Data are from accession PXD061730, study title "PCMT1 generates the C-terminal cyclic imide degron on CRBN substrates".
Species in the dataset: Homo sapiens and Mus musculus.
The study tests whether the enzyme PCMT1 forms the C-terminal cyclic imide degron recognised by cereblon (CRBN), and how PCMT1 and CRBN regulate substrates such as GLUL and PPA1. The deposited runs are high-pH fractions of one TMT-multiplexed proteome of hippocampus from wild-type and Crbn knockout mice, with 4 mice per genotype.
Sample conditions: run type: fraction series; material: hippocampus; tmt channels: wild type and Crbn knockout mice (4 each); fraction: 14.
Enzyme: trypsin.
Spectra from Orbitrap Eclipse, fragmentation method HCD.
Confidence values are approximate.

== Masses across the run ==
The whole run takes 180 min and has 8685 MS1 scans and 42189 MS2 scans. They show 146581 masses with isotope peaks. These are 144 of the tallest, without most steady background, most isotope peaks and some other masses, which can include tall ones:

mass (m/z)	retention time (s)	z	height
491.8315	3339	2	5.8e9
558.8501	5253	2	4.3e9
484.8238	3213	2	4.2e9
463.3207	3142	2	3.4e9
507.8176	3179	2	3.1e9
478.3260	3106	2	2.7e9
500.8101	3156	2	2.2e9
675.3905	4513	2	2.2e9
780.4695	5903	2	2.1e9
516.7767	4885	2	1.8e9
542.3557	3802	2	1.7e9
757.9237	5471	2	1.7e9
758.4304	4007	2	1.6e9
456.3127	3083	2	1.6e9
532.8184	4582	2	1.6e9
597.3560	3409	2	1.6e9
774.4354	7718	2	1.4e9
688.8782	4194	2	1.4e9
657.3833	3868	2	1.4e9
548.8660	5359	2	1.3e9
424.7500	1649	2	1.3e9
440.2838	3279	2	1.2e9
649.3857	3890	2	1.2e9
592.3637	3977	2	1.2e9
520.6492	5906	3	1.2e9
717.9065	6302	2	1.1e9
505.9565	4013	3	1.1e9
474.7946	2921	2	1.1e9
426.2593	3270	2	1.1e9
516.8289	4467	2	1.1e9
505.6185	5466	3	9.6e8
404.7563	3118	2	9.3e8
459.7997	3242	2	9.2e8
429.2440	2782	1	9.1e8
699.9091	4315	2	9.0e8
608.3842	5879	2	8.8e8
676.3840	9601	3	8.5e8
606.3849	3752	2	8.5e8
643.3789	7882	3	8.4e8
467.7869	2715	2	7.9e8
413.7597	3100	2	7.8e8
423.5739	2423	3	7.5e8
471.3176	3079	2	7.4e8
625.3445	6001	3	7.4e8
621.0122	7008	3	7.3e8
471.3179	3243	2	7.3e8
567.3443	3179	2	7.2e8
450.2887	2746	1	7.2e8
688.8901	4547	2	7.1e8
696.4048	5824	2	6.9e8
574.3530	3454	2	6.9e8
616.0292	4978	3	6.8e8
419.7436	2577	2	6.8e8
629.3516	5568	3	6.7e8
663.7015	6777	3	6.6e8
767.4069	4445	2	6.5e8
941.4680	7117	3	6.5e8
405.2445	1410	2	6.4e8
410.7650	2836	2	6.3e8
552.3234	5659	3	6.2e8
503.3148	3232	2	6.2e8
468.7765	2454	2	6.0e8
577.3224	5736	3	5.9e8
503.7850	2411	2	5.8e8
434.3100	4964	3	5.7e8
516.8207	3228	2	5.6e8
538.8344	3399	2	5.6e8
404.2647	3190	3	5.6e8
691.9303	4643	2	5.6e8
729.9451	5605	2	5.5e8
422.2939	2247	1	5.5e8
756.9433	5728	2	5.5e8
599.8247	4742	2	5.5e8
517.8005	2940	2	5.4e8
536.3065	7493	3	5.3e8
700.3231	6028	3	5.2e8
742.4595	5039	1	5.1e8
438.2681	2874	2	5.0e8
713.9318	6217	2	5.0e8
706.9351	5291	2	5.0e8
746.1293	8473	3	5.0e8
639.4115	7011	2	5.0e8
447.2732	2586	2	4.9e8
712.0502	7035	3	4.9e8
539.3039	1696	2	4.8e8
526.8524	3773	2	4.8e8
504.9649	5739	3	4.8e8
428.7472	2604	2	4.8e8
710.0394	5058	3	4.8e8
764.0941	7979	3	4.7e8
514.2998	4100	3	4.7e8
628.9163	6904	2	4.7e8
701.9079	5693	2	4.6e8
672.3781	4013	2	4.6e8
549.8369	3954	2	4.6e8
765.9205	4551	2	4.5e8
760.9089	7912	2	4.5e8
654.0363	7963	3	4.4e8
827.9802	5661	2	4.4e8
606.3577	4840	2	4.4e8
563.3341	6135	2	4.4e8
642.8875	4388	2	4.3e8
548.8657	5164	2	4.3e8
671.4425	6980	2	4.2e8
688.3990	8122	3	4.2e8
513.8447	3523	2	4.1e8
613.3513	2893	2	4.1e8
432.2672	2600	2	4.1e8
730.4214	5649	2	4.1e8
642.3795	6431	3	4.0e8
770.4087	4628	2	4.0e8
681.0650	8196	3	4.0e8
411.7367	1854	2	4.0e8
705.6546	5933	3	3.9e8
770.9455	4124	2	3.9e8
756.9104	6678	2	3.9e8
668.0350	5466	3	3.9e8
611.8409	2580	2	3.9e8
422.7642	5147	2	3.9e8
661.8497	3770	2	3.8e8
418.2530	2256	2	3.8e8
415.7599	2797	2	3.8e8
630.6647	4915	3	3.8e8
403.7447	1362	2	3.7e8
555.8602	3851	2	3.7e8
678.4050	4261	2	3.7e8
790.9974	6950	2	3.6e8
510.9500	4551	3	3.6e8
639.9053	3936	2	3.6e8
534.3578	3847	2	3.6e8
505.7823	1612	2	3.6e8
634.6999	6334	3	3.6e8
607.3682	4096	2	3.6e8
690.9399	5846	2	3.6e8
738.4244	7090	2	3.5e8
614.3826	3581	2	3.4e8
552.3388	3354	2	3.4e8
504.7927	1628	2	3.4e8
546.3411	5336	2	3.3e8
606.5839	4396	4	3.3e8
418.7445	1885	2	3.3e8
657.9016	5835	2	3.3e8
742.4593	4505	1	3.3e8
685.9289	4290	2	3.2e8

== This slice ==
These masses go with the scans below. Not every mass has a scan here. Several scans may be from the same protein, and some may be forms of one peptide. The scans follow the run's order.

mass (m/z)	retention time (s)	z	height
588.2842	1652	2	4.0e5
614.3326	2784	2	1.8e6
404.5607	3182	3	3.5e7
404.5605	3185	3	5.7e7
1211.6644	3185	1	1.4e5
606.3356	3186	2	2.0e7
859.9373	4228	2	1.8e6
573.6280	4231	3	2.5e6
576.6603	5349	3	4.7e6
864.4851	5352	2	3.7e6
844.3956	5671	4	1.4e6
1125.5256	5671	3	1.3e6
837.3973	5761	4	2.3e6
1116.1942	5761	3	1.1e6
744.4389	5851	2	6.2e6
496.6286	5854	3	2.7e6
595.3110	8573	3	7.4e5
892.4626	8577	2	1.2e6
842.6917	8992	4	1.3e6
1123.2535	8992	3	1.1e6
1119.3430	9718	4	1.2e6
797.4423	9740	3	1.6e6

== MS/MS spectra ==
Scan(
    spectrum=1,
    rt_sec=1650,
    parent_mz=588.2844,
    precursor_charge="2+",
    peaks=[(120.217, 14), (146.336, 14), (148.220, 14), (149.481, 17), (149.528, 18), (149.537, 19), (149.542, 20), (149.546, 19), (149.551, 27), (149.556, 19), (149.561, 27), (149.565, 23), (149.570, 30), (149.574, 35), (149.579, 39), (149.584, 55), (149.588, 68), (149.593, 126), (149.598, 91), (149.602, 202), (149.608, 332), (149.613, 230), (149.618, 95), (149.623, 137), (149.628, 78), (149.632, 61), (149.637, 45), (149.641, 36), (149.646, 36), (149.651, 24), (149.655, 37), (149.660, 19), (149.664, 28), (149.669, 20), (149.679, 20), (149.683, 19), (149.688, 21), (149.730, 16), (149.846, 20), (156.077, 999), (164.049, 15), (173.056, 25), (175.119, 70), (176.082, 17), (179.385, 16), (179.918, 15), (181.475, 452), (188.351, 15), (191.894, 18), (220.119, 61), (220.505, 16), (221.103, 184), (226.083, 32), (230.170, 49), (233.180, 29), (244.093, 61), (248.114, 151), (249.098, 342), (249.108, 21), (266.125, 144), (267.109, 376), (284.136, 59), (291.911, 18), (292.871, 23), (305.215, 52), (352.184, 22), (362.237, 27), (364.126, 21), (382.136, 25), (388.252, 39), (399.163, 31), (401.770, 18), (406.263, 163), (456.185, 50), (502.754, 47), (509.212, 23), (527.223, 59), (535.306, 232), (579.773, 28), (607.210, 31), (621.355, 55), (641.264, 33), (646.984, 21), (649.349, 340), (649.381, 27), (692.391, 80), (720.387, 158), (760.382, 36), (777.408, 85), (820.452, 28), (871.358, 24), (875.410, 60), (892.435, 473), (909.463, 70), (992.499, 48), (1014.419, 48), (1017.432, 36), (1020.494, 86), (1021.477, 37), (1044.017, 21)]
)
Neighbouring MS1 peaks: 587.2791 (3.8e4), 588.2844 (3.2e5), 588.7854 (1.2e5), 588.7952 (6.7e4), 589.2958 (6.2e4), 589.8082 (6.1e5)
Suggested sequence: (tmtpro)-TENAGDQH 0.99
Source protein: Heterogeneous nuclear ribonucleoprotein L (Hnrnpl, Q8R081)
Ion assignments: 156.077 -> y1, 284.136 -> y2, 399.163 -> y3, 456.185 -> y4, 527.223 -> y5, 641.264 -> y6, 406.263 -> b1, 535.306 -> b2, 649.349 -> b3, 720.387 -> b4, 777.408 -> b5, 892.435 -> b6, 1020.494 -> b7, 266.125 -> y2-H2O, 267.109 -> y2-NH3, 382.136 -> y3-NH3, 509.212 -> y5-H2O, 760.382 -> b5-NH3, 875.410 -> b6-NH3, 621.355 -> a3, 692.391 -> a4, 992.499 -> a7, 579.773 -> prec-NH3++, 173.056 -> GD internal, 226.083 -> EN-H2O internal, 244.093 -> EN internal, 305.215 -> whole tag

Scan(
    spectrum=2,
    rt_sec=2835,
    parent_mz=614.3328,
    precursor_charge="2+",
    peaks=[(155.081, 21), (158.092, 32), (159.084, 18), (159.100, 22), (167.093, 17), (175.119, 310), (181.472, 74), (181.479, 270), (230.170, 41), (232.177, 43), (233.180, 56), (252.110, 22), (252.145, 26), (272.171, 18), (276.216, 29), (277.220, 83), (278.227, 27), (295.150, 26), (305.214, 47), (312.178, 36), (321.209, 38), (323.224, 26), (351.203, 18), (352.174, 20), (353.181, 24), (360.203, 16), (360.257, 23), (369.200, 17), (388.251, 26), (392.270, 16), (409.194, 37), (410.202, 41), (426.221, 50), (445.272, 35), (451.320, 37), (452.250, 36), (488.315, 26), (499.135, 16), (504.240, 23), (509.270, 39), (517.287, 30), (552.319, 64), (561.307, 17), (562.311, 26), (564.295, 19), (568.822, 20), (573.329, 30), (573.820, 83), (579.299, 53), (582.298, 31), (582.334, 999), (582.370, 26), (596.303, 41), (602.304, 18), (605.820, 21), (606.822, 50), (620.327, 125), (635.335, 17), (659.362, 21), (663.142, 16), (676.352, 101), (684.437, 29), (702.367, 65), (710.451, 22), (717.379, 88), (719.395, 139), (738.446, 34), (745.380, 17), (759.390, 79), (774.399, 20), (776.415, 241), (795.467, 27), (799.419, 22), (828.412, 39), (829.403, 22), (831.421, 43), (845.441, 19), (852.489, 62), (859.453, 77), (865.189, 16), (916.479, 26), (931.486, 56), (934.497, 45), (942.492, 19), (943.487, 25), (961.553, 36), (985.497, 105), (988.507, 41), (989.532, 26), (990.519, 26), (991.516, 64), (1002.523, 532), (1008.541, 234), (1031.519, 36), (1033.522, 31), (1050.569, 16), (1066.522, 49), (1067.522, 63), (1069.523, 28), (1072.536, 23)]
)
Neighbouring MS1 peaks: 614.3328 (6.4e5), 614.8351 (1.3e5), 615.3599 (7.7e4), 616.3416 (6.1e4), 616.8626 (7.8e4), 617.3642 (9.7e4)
Suggested sequence: (tmtpro)-M(ox)GPPVGGHR 0.99
Source protein: Heterogeneous nuclear ribonucleoprotein L (Hnrnpl, Q8R081)
Ion assignments: 175.119 -> y1, 312.178 -> y2, 369.200 -> y3, 426.221 -> y4, 719.395 -> y7, 360.203 -> y7++, 776.415 -> y8, 452.250 -> b1, 509.270 -> b2, 158.092 -> y1-NH3, 295.150 -> y2-NH3, 352.174 -> y3-NH3, 409.194 -> y4-NH3, 702.367 -> y7-NH3, 759.390 -> y8-NH3, 445.272 -> b2-CH4SO, 738.446 -> b5-CH4SO, 795.467 -> b6-CH4SO, 852.489 -> b7-CH4SO, 582.334 -> prec-CH4SO++, 605.820 -> prec-NH3++, 252.110 -> GGH internal, 351.203 -> GPPV internal, 305.214 -> whole tag

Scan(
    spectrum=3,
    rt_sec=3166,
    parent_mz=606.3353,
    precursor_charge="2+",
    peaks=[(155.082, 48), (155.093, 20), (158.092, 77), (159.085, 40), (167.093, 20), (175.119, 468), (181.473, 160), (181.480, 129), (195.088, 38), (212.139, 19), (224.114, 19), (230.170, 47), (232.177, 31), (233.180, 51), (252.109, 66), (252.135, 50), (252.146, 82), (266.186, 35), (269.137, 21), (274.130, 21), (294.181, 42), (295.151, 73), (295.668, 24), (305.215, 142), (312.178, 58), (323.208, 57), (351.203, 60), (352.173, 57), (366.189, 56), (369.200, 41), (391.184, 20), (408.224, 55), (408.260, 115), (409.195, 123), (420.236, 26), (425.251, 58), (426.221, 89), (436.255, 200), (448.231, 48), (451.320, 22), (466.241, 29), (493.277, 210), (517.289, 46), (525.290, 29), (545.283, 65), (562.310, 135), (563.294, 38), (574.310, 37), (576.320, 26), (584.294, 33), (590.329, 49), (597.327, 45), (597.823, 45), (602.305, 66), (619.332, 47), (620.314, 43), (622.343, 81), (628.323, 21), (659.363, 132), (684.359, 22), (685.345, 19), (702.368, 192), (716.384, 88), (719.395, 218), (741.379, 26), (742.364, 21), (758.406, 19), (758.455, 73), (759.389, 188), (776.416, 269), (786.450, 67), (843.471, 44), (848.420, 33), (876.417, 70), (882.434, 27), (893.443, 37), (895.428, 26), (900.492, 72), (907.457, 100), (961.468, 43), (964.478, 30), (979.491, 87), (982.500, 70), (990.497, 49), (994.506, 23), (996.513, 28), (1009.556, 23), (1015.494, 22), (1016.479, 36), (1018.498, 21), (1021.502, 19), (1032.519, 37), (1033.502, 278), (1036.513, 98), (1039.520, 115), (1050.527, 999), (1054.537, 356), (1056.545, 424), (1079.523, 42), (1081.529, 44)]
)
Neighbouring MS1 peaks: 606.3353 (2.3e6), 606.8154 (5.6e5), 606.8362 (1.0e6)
Against scan 2, this peptide measures about 16.00 Da lighter. The peaks in common include scan 2's y1, y2, y3, y4, y7 and y8. Moved by the same mass: scan 2's b1 to 436.255, b2 to 493.277.
Suggested sequence: (tmtpro)-MGPPVGGHR 0.99
Source protein: Heterogeneous nuclear ribonucleoprotein L (Hnrnpl, Q8R081)
Ion assignments: 175.119 -> y1, 312.178 -> y2, 369.200 -> y3, 426.221 -> y4, 525.290 -> y5, 622.343 -> y6, 719.395 -> y7, 776.416 -> y8, 436.255 -> b1, 493.277 -> b2, 590.329 -> b3, 786.450 -> b5, 843.471 -> b6, 900.492 -> b7, 158.092 -> y1-NH3, 295.151 -> y2-NH3, 352.173 -> y3-NH3, 409.195 -> y4-NH3, 702.368 -> y7-NH3, 759.389 -> y8-NH3, 408.260 -> a1, 758.455 -> a5, 597.327 -> prec-H2O++, 597.823 -> prec-NH3++, 252.109 -> GGH internal, 252.135 -> GPP internal, 294.181 -> PPV internal, 351.203 -> GPPV internal, 408.224 -> PPVGG internal, 448.231 -> PVGGH internal, 545.283 -> PPVGGH internal, 305.215 -> whole tag

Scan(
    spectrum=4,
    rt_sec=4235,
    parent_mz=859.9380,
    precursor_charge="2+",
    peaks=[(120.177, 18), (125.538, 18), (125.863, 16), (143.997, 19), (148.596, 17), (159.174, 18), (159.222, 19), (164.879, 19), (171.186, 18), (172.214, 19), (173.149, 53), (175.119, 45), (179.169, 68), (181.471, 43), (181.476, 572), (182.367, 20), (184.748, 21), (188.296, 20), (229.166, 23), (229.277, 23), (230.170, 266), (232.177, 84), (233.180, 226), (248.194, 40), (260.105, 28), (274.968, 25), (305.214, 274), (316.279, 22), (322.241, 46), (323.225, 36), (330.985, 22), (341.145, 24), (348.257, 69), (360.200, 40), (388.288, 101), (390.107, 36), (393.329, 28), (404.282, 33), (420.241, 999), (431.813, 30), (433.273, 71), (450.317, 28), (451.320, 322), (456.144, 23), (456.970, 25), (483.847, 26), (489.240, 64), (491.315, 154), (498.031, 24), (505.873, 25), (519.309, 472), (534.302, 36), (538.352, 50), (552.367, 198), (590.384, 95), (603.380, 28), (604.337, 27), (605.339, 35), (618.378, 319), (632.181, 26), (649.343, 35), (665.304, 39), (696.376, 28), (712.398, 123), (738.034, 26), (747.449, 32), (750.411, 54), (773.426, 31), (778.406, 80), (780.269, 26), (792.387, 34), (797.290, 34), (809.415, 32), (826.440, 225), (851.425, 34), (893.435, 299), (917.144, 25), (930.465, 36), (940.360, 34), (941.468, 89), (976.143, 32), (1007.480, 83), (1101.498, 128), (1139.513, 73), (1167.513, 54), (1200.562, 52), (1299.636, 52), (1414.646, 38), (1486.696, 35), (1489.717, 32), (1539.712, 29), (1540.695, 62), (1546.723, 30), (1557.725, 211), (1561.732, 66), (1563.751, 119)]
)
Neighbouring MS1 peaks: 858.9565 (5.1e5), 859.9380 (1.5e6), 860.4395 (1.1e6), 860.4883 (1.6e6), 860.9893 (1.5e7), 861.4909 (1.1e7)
Suggested sequence: (tmtpro)-DVVC(cam)DNC(cam)TK(tmtpro) 0.99
Source protein: Ubiquitin carboxyl-terminal hydrolase 30 (Usp30, Q3UN04)
Ion assignments: 451.320 -> y1, 552.367 -> y2, 712.398 -> y3, 826.440 -> y4, 941.468 -> y5, 1101.498 -> y6, 1200.562 -> y7, 1299.636 -> y8, 420.241 -> b1, 519.309 -> b2, 618.378 -> b3, 778.406 -> b4, 893.435 -> b5, 1007.480 -> b6, 1167.513 -> b7, 809.415 -> y4-NH3, 491.315 -> a2, 590.384 -> a3, 750.411 -> a4, 1139.513 -> a7, 851.425 -> prec-NH3++, 260.105 -> VC(cam) internal, 390.107 -> C(cam)DN internal, 305.214 -> whole tag

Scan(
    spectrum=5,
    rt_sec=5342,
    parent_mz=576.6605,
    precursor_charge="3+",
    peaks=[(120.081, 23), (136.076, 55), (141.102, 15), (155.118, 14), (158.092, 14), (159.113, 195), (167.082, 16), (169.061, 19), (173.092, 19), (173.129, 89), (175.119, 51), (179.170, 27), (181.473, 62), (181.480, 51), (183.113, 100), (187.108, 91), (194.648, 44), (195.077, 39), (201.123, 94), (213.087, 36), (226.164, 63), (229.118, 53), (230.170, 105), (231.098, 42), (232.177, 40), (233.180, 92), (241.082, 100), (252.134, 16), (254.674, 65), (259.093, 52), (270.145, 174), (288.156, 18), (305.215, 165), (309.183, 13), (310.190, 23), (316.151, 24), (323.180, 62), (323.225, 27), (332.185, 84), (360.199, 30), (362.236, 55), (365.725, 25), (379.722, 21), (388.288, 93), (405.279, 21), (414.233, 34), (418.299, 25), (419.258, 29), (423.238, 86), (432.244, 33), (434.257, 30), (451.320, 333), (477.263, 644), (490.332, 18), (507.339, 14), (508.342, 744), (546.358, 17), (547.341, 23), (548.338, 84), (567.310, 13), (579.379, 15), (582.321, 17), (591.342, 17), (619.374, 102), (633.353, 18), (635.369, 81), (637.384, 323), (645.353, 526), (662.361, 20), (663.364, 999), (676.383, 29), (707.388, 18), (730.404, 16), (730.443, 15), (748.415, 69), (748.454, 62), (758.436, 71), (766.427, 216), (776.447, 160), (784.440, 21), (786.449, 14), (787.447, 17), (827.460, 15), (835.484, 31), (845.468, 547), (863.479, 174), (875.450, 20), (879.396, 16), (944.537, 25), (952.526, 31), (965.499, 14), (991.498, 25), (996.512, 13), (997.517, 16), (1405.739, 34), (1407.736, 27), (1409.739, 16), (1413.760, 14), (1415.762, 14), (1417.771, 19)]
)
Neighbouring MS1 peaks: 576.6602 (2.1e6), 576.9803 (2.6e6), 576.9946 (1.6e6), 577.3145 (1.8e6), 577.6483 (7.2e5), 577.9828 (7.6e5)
Suggested sequence: (tmtpro)-GDVSISVEEGK(tmtpro) 0.99
Source protein: Bifunctional glutamate/proline--tRNA ligase (Eprs1, Q8CGC7)
Ion assignments: 451.320 -> y1, 226.164 -> y1++, 508.342 -> y2, 254.674 -> y2++, 637.384 -> y3, 766.427 -> y4, 952.526 -> y6, 362.236 -> b1, 477.263 -> b2, 663.364 -> b4, 776.447 -> b5, 863.479 -> b6, 490.332 -> y2-H2O, 619.374 -> y3-H2O, 310.190 -> y3-H2O++, 748.415 -> y4-H2O, 645.353 -> b4-H2O, 758.436 -> b5-H2O, 845.468 -> b6-H2O, 944.537 -> b7-H2O, 548.338 -> a3, 635.369 -> a4, 748.454 -> a5, 835.484 -> a6, 159.113 -> VS-CO internal, 173.129 -> SI-CO internal, 183.113 -> SI-H2O internal, 187.108 -> VS internal, 201.123 -> SI internal, 229.118 -> VE internal, 231.098 -> EE-CO internal, 241.082 -> EE-H2O internal, 259.093 -> EE internal, 270.145 -> SIS-H2O internal, 288.156 -> SIS internal, 316.151 -> SVE internal, 305.215 -> whole tag

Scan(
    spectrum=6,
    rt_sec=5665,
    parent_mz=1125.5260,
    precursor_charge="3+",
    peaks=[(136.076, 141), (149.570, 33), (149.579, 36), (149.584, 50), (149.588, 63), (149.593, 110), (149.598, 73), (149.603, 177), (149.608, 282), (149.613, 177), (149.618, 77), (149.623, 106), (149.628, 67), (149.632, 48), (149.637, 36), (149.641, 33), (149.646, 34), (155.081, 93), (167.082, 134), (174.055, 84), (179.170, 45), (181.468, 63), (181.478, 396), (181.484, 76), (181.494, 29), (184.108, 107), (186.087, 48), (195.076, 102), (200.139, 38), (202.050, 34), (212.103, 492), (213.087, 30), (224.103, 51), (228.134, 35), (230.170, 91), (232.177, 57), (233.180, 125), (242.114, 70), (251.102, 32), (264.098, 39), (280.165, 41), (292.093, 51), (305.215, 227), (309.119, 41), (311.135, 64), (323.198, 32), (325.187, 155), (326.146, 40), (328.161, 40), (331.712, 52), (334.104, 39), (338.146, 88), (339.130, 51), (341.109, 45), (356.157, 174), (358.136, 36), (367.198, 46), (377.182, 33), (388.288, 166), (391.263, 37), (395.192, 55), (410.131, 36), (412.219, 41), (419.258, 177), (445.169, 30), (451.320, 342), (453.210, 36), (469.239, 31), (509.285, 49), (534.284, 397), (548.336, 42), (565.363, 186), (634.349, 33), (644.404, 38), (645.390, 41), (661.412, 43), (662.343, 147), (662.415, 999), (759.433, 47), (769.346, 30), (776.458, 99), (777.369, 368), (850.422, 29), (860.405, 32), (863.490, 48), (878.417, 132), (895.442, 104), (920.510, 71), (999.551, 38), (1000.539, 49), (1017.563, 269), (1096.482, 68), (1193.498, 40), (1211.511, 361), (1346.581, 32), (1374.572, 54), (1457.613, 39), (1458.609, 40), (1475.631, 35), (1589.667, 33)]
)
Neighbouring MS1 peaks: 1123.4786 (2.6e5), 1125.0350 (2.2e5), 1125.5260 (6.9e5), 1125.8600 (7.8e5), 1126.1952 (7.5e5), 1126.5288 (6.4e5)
Suggested sequence: (tmtpro)-NDQDTW(diox)DYTNPNLSGQGDPGSNPNK(tmtpro) 0.90
Source protein: Heterogeneous nuclear ribonucleoprotein L (Hnrnpl, Q8R081)
Ion assignments: 451.320 -> y1, 565.363 -> y2, 662.415 -> y3, 331.712 -> y3++, 776.458 -> y4, 863.490 -> y5, 920.510 -> y6, 1017.563 -> y7, 509.285 -> y7++, 419.258 -> b1, 534.284 -> b2, 662.343 -> b3, 777.369 -> b4, 878.417 -> b5, 1096.482 -> b6, 1211.511 -> b7, 1374.572 -> b8, 1475.631 -> b9, 1589.667 -> b10, 548.336 -> y2-NH3, 644.404 -> y3-H2O, 645.390 -> y3-NH3, 323.198 -> y3-NH3++, 759.433 -> y4-NH3, 999.551 -> y7-H2O, 1000.539 -> y7-NH3, 860.405 -> b5-H2O, 1193.498 -> b7-H2O, 1457.613 -> b9-H2O, 1458.609 -> b9-NH3, 391.263 -> a1, 634.349 -> a3, 850.422 -> a5, 1346.581 -> a8, 155.081 -> PG internal, 184.108 -> NP-CO internal, 186.087 -> GQ internal, 200.139 -> NL-CO internal, 212.103 -> NP internal, 213.087 -> DP internal, 224.103 -> PGS-H2O internal, 228.134 -> NL internal, 242.114 -> PGS internal, 325.187 -> PNL internal, 326.146 -> NPN internal, 334.104 -> W(diox)D internal, 356.157 -> PGSN internal, 358.136 -> GQGD internal, 412.219 -> PNLS internal, 453.210 -> PGSNP internal, 469.239 -> PNLSG internal, 136.076 -> Y immonium, 305.215 -> whole tag

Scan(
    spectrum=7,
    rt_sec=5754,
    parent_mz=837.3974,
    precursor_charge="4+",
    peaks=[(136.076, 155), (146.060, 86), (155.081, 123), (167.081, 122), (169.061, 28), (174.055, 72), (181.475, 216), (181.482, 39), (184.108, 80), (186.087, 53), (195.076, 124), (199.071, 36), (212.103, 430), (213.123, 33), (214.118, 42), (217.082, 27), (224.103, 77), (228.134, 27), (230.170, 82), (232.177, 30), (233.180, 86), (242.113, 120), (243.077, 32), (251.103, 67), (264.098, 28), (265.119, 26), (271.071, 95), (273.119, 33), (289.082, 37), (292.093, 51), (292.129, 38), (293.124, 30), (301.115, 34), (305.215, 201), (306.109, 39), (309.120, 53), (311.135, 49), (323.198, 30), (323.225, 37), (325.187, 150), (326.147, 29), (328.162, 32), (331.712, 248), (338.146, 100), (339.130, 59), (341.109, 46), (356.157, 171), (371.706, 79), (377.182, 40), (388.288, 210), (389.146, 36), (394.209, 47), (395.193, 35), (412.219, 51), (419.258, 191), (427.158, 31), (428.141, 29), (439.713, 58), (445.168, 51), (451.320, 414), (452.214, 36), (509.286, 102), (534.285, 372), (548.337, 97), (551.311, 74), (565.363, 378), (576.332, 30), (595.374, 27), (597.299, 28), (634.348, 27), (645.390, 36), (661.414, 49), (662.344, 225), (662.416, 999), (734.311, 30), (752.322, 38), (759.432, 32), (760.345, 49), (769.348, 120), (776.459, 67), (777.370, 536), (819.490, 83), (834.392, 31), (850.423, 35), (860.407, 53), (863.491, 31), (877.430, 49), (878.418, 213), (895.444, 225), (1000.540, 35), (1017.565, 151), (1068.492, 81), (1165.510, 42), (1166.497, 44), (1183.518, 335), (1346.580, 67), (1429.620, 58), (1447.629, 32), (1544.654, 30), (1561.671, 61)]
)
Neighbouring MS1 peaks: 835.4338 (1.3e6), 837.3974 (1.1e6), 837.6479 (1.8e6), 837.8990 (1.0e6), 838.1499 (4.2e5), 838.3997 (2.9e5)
Relative to scan 6, the neutral mass is about 28.00 Da lighter. Recurring here: scan 6's y1, y2, y3, y3++, y4, y5, y7 and y7++. Shifted by that mass: scan 6's b6 to 1068.492, b7 to 1183.518, b8 to 1346.580, b9 to 1447.629, b10 to 1561.671.
Suggested sequence: (tmtpro)-NDQDTW(kyn)DYTNPNLSGQGDPGSNPNK(tmtpro) 0.90
Source protein: Heterogeneous nuclear ribonucleoprotein L (Hnrnpl, Q8R081)
Ion assignments: 451.320 -> y1, 565.363 -> y2, 662.416 -> y3, 331.712 -> y3++, 776.459 -> y4, 863.491 -> y5, 1017.565 -> y7, 509.286 -> y7++, 419.258 -> b1, 534.285 -> b2, 662.344 -> b3, 777.370 -> b4, 878.418 -> b5, 1068.492 -> b6, 1183.518 -> b7, 1346.580 -> b8, 1447.629 -> b9, 1561.671 -> b10, 548.337 -> y2-NH3, 645.390 -> y3-NH3, 323.198 -> y3-NH3++, 759.432 -> y4-NH3, 1000.540 -> y7-NH3, 760.345 -> b4-NH3, 860.407 -> b5-H2O, 1165.510 -> b7-H2O, 1166.497 -> b7-NH3, 1429.620 -> b9-H2O, 1544.654 -> b10-NH3, 634.348 -> a3, 850.423 -> a5, 155.081 -> PG internal, 184.108 -> NP-CO internal, 186.087 -> GQ internal, 199.071 -> DT-H2O internal, 212.103 -> NP internal, 217.082 -> DT internal, 224.103 -> PGS-H2O internal, 228.134 -> NL internal, 242.113 -> PGS internal, 265.119 -> YT internal, 273.119 -> SGQ internal, 292.129 -> TW(kyn) internal, 301.115 -> QGD internal, 306.109 -> W(kyn)D internal, 325.187 -> PNL internal, 326.147 -> NPN internal, 356.157 -> PGSN internal, 412.219 -> PNLS internal, 597.299 -> PNLSGQ internal, 136.076 -> Y immonium, 305.215 -> whole tag

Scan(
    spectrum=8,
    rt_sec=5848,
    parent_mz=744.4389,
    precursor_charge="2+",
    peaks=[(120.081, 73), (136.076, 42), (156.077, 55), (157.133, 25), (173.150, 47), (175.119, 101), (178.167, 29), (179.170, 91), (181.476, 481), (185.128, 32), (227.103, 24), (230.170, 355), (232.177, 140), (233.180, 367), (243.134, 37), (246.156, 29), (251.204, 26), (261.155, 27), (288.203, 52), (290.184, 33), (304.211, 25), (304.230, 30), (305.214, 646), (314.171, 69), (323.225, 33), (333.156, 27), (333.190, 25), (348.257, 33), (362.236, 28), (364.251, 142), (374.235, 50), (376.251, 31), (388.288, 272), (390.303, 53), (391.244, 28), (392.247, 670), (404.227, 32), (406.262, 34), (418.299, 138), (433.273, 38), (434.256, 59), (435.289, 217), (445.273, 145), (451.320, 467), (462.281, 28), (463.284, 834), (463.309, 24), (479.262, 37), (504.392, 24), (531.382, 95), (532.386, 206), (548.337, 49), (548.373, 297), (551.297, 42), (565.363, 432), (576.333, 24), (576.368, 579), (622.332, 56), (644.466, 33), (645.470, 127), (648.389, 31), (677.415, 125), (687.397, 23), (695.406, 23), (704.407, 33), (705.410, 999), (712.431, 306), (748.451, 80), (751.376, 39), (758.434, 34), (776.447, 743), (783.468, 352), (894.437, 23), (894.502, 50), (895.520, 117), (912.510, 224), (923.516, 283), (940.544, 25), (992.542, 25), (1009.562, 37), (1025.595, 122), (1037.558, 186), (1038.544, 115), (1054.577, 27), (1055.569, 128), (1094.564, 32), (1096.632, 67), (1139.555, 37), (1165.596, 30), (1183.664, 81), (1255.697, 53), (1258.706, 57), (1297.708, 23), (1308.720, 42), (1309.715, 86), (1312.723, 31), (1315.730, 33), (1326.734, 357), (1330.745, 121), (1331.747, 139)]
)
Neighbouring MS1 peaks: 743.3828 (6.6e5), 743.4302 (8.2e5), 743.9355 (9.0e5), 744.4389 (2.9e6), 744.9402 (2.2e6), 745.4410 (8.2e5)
Suggested sequence: (tmtpro)-SAIEAFNK(tmtpro) 0.99
Source protein: Signal recognition particle subunit SRP68 (Srp68, Q8BMA6)
Ion assignments: 451.320 -> y1, 565.363 -> y2, 712.431 -> y3, 783.468 -> y4, 912.510 -> y5, 1025.595 -> y6, 1096.632 -> y7, 392.247 -> b1, 463.284 -> b2, 576.368 -> b3, 705.410 -> b4, 776.447 -> b5, 923.516 -> b6, 1037.558 -> b7, 548.337 -> y2-NH3, 695.406 -> y3-NH3, 894.502 -> y5-H2O, 445.273 -> b2-H2O, 687.397 -> b4-H2O, 758.434 -> b5-H2O, 364.251 -> a1, 435.289 -> a2, 548.373 -> a3, 677.415 -> a4, 748.451 -> a5, 895.520 -> a6, 1009.562 -> a7, 157.133 -> AI-CO internal, 185.128 -> AI internal, 243.134 -> IE internal, 314.171 -> AIE internal, 333.156 -> AFN internal, 120.081 -> F immonium, 305.214 -> whole tag

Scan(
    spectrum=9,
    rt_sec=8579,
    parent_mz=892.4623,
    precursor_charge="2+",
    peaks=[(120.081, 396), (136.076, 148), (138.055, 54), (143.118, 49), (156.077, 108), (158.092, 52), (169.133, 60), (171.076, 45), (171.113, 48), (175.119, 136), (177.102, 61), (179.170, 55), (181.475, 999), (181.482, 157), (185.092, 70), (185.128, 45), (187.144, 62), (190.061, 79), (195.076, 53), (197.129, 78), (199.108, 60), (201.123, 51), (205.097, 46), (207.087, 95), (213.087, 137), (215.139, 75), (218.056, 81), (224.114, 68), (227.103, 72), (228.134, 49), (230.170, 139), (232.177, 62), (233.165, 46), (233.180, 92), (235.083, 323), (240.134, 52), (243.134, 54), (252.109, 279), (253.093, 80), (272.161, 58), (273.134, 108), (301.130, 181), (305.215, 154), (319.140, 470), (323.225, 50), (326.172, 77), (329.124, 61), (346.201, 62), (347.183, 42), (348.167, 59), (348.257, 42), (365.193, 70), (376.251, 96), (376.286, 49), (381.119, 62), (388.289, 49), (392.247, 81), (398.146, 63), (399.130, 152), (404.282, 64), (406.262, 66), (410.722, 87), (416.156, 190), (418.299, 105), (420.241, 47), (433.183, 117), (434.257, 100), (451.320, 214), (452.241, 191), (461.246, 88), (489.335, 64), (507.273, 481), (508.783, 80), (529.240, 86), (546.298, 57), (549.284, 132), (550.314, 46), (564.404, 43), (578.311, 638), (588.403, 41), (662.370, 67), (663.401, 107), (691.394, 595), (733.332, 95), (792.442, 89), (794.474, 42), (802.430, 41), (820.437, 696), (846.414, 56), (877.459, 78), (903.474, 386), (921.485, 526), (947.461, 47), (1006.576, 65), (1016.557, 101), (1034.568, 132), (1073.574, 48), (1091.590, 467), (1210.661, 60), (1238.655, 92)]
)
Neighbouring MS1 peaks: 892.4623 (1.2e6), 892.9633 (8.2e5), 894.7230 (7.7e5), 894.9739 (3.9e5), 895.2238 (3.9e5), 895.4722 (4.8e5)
Suggested sequence: (tmtpro)-SDALETLGFLNHY 0.99
Source protein: Heterogeneous nuclear ribonucleoprotein L (Hnrnpl, Q8R081)
Ion assignments: 319.140 -> y2, 433.183 -> y3, 392.247 -> b1, 507.273 -> b2, 578.311 -> b3, 691.394 -> b4, 820.437 -> b5, 921.485 -> b6, 1034.568 -> b7, 1091.590 -> b8, 1238.655 -> b9, 301.130 -> y2-H2O, 416.156 -> y3-NH3, 529.240 -> y4-NH3, 733.332 -> y6-NH3, 846.414 -> y7-NH3, 947.461 -> y8-NH3, 802.430 -> b5-H2O, 903.474 -> b6-H2O, 1016.557 -> b7-H2O, 1073.574 -> b8-H2O, 550.314 -> a3, 663.401 -> a4, 792.442 -> a5, 1006.576 -> a7, 1210.661 -> a9, 143.118 -> LG-CO internal, 171.113 -> LG internal, 177.102 -> GF-CO internal, 185.128 -> AL internal, 187.144 -> TL-CO internal, 197.129 -> TL-H2O internal, 205.097 -> GF internal, 215.139 -> TL internal, 224.114 -> NH-CO internal, 228.134 -> LN internal, 243.134 -> LE internal, 252.109 -> NH internal, 272.161 -> TLG internal, 365.193 -> LNH internal, 120.081 -> F immonium, 136.076 -> Y immonium, 305.215 -> whole tag

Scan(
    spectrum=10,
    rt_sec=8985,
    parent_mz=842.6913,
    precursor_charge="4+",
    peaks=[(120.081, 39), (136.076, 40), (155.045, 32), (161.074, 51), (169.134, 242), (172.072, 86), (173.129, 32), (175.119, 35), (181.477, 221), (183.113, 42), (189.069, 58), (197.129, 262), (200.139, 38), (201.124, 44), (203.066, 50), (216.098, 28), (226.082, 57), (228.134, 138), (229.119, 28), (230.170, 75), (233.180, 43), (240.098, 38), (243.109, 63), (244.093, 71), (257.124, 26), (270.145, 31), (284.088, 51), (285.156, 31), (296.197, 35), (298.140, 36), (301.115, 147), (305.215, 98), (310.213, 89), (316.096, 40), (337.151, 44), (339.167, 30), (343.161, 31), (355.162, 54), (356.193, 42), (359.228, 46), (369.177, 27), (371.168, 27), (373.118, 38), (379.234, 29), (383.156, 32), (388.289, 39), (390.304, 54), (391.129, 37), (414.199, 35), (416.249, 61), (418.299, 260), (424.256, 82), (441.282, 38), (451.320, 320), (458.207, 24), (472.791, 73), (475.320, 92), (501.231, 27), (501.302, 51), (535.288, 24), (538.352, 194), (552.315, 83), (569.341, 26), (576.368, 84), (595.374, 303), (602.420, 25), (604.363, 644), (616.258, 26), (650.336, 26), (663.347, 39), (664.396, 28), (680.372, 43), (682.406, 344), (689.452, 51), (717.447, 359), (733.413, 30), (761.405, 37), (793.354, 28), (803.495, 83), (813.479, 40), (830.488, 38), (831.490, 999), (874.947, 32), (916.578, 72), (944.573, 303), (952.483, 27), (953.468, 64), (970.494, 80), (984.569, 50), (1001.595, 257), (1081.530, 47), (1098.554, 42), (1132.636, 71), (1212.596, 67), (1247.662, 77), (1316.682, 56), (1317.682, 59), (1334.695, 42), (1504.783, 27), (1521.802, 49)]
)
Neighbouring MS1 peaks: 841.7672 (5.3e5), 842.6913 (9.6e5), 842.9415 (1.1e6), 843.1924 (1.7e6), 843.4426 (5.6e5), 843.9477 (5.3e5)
Suggested sequence: (tmtpro)-LGELNIGMDSLGNEVPVLNQQC(cam)SGSK(tmtpro) 0.99
Source protein: WD repeat-containing protein 47 (Wdr47, Q8CGF6)
Ion assignments: 451.320 -> y1, 538.352 -> y2, 595.374 -> y3, 682.406 -> y4, 970.494 -> y6, 1098.554 -> y7, 1212.596 -> y8, 663.347 -> y9++, 1521.802 -> y11, 761.405 -> y11++, 418.299 -> b1, 475.320 -> b2, 604.363 -> b3, 717.447 -> b4, 831.490 -> b5, 944.573 -> b6, 1001.595 -> b7, 1132.636 -> b8, 1247.662 -> b9, 1334.695 -> b10, 664.396 -> y4-H2O, 952.483 -> y6-H2O, 953.468 -> y6-NH3, 1081.530 -> y7-NH3, 813.479 -> b5-H2O, 984.569 -> b7-NH3, 1316.682 -> b10-H2O, 390.304 -> a1, 576.368 -> a3, 689.452 -> a4, 803.495 -> a5, 916.578 -> a6, 161.074 -> GM-CO internal, 169.134 -> VP-CO internal, 172.072 -> GN internal, 173.129 -> SL-CO internal, 183.113 -> SL-H2O internal, 189.069 -> GM internal, 197.129 -> VP internal, 200.139 -> LN-CO internal, 201.124 -> SL internal, 203.066 -> DS internal, 216.098 -> NE-CO internal, 226.082 -> NE-H2O internal, 228.134 -> LN internal, 229.119 -> EV internal, 243.109 -> NQ internal, 244.093 -> NE internal, 257.124 -> QQ internal, 285.156 -> NIG internal, 296.197 -> VPV internal, 301.115 -> GNE internal, 310.213 -> PVL internal, 343.161 -> NEV internal, 356.193 -> LNQ internal, 371.168 -> NQQ internal, 391.129 -> GMDS internal, 414.199 -> GELN internal, 424.256 -> PVLN internal, 552.315 -> PVLNQ internal, 680.372 -> PVLNQQ internal, 305.215 -> whole tag, 1317.682 -> b10-H2O isotope

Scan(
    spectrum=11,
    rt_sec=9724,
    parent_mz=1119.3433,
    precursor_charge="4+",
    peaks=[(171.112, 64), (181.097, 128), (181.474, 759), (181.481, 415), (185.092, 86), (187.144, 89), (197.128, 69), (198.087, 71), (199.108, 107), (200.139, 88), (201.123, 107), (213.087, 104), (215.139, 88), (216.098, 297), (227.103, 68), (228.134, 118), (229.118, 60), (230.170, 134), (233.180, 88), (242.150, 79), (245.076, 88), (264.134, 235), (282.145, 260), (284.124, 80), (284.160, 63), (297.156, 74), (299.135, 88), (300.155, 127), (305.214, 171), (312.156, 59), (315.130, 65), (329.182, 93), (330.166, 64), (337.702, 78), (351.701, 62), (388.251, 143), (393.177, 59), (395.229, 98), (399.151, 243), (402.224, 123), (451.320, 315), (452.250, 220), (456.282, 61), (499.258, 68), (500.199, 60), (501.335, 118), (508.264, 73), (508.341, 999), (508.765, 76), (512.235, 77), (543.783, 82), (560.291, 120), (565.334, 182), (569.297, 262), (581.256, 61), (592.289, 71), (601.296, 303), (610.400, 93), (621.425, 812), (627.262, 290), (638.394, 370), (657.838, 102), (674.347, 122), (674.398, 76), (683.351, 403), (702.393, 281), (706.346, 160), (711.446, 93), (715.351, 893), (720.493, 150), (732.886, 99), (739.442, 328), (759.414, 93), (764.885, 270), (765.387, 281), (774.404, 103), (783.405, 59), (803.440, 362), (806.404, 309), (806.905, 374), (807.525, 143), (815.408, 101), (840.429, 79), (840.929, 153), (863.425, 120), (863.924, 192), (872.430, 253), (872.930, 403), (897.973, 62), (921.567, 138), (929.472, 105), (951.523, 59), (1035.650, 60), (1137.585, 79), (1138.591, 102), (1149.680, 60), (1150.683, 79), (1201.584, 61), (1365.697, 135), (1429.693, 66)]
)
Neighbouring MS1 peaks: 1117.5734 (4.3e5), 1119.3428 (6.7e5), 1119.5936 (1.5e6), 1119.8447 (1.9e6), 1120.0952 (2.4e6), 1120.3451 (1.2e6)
Suggested sequence: (tmtpro)-M(ox)IHTPDADLDVTNILQADEPTTLATNTLDLNSVLGK(tmtpro) 0.99
Source protein: Aminoacyl tRNA synthase complex-interacting multifunctional protein 2 (Aimp2, Q8R010)
Ion assignments: 451.320 -> y1, 508.341 -> y2, 621.425 -> y3, 720.493 -> y4, 807.525 -> y5, 921.567 -> y6, 1149.680 -> y8, 452.250 -> b1, 565.334 -> b2, 702.393 -> b3, 351.701 -> b3++, 803.440 -> b4, 402.224 -> b4++, 508.264 -> b6++, 543.783 -> b7++, 1201.584 -> b8, 601.296 -> b8++, 657.838 -> b9++, 1429.693 -> b10, 715.351 -> b10++, 764.885 -> b11++, 815.408 -> b12++, 872.430 -> b13++, 501.335 -> b2-CH4SO, 638.394 -> b3-CH4SO, 739.442 -> b4-CH4SO, 951.523 -> b6-CH4SO, 499.258 -> b6-H2O++, 1137.585 -> b8-CH4SO, 592.289 -> b8-H2O++, 1365.697 -> b10-CH4SO, 706.346 -> b10-H2O++, 806.404 -> b12-H2O++, 863.425 -> b13-H2O++, 863.924 -> b13-NH3++, 674.398 -> a3, 171.112 -> LG internal, 181.097 -> TP-H2O internal, 185.092 -> PD-CO internal, 187.144 -> TL-CO internal, 197.128 -> TL-H2O internal, 198.087 -> TN-H2O internal, 199.108 -> TP internal, 200.139 -> NI-CO internal, 201.123 -> VT internal, 213.087 -> PD internal, 215.139 -> TL internal, 216.098 -> TN internal, 227.103 -> EP internal, 228.134 -> NI internal, 229.118 -> DL internal, 242.150 -> LQ internal, 245.076 -> DE internal, 284.124 -> PDA internal, 300.155 -> ADL internal, 312.156 -> TLD-H2O internal, 315.130 -> QAD internal, 329.182 -> TNI internal, 330.166 -> TLD internal, 399.151 -> PDAD internal, 512.235 -> PDADL internal, 627.262 -> PDADLD internal, 305.214 -> whole tag, 508.765 -> b6++ isotope, 765.387 -> b11++ isotope, 806.905 -> b12-H2O++ isotope, 872.930 -> b13++ isotope, 1138.591 -> b8-CH4SO isotope, 1150.683 -> y8 isotope

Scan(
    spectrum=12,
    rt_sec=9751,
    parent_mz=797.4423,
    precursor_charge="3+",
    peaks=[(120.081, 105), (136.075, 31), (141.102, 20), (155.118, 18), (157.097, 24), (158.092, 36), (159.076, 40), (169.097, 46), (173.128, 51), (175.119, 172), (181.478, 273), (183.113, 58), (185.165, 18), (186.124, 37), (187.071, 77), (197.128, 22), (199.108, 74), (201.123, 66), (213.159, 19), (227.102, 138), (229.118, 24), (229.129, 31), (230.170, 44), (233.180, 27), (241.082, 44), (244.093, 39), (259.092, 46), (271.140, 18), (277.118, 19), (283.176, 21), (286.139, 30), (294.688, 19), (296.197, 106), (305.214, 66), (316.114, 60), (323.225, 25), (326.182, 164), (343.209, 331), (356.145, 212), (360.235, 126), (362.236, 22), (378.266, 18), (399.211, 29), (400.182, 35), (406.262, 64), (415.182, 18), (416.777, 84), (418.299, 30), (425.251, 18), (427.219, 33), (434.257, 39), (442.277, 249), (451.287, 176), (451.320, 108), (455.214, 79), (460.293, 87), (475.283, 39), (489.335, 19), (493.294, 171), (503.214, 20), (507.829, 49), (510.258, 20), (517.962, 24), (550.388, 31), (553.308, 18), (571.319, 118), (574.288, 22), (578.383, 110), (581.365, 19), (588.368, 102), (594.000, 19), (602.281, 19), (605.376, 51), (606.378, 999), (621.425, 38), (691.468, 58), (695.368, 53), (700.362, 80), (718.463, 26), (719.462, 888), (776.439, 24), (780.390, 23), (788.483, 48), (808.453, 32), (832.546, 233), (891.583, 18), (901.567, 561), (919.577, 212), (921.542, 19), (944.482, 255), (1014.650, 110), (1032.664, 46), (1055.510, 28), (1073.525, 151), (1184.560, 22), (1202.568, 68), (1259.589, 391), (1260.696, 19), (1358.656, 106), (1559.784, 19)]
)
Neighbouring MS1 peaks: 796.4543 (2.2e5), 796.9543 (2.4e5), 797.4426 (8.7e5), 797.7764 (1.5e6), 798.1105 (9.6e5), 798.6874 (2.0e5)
Suggested sequence: (tmtpro)-TSLILSLVGEEFPEEVPAR 0.99
Source protein: Mitochondrial Rho GTPase 2 (Rhot2, Q8JZN7)
Ion assignments: 175.119 -> y1, 343.209 -> y3, 442.277 -> y4, 571.319 -> y5, 700.362 -> y6, 399.211 -> y7++, 944.482 -> y8, 1073.525 -> y9, 1202.568 -> y10, 1259.589 -> y11, 1358.656 -> y12, 406.262 -> b1, 493.294 -> b2, 606.378 -> b3, 719.462 -> b4, 832.546 -> b5, 919.577 -> b6, 1032.664 -> b7, 158.092 -> y1-NH3, 229.129 -> y2-NH3, 326.182 -> y3-NH3, 425.251 -> y4-NH3, 553.308 -> y5-H2O, 780.390 -> y7-NH3, 1055.510 -> y9-H2O, 1184.560 -> y10-H2O, 475.283 -> b2-H2O, 588.368 -> b3-H2O, 901.567 -> b6-H2O, 1014.650 -> b7-H2O, 378.266 -> a1, 578.383 -> a3, 691.468 -> a4, 891.583 -> a6, 141.102 -> PA-CO internal, 157.097 -> VG internal, 159.076 -> GE-CO internal, 169.097 -> PA internal, 173.128 -> SL-CO internal, 183.113 -> SL-H2O internal, 185.165 -> LV-CO internal, 187.071 -> GE internal, 197.128 -> VP internal, 199.108 -> PE-CO internal, 201.123 -> SL internal, 213.159 -> LV internal, 227.102 -> PE internal, 229.118 -> EV internal, 241.082 -> EE-H2O internal, 259.092 -> EE internal, 277.118 -> EF internal, 286.139 -> VGE internal, 316.114 -> GEE internal, 356.145 -> PEE internal, 415.182 -> VGEE internal, 455.214 -> PEEV internal, 503.214 -> EEFP internal, 120.081 -> F immonium, 305.214 -> whole tag

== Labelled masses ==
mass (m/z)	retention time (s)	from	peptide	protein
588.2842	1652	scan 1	(tmtpro)-TENAGDQH	Hnrnpl
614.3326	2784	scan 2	(tmtpro)-M(ox)GPPVGGHR	Hnrnpl
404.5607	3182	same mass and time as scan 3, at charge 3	(tmtpro)-MGPPVGGHR	Hnrnpl
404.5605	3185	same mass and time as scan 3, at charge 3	(tmtpro)-MGPPVGGHR	Hnrnpl
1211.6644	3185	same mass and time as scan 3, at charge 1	(tmtpro)-MGPPVGGHR	Hnrnpl
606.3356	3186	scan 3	(tmtpro)-MGPPVGGHR	Hnrnpl
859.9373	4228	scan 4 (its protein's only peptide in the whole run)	(tmtpro)-DVVC(cam)DNC(cam)TK(tmtpro)	Usp30 (rests on one peptide)
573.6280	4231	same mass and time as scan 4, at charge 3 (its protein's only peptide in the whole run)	(tmtpro)-DVVC(cam)DNC(cam)TK(tmtpro)	Usp30 (rests on one peptide)
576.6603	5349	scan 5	(tmtpro)-GDVSISVEEGK(tmtpro)	Eprs1
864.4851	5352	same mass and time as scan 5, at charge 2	(tmtpro)-GDVSISVEEGK(tmtpro)	Eprs1
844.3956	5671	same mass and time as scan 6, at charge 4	(tmtpro)-NDQDTW(diox)DYTNPNLSGQGDPGSNPNK(tmtpro)	Hnrnpl
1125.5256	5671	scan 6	(tmtpro)-NDQDTW(diox)DYTNPNLSGQGDPGSNPNK(tmtpro)	Hnrnpl
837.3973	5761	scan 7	(tmtpro)-NDQDTW(kyn)DYTNPNLSGQGDPGSNPNK(tmtpro)	Hnrnpl
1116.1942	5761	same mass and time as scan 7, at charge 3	(tmtpro)-NDQDTW(kyn)DYTNPNLSGQGDPGSNPNK(tmtpro)	Hnrnpl
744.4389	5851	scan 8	(tmtpro)-SAIEAFNK(tmtpro)	Srp68
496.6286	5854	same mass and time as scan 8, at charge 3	(tmtpro)-SAIEAFNK(tmtpro)	Srp68
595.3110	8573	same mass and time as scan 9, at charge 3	(tmtpro)-SDALETLGFLNHY	Hnrnpl
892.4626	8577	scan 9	(tmtpro)-SDALETLGFLNHY	Hnrnpl
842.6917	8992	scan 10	(tmtpro)-LGELNIGMDSLGNEVPVLNQQC(cam)SGSK(tmtpro)	Wdr47
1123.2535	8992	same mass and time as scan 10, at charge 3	(tmtpro)-LGELNIGMDSLGNEVPVLNQQC(cam)SGSK(tmtpro)	Wdr47
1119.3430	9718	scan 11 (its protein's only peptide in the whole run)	(tmtpro)-M(ox)IHTPDADLDVTNILQADEPTTLATNTLDLNSVLGK(tmtpro)	Aimp2 (rests on one peptide)
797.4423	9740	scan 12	(tmtpro)-TSLILSLVGEEFPEEVPAR	Rhot2

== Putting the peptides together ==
- Scans 1, 2, 3, 6, 7 and 9: 4 peptides of Heterogeneous nuclear ribonucleoprotein L (Hnrnpl, Q8R081). These scans cover residues 63-70, 275-299, 342-350 and 550-562 of its 586 residues.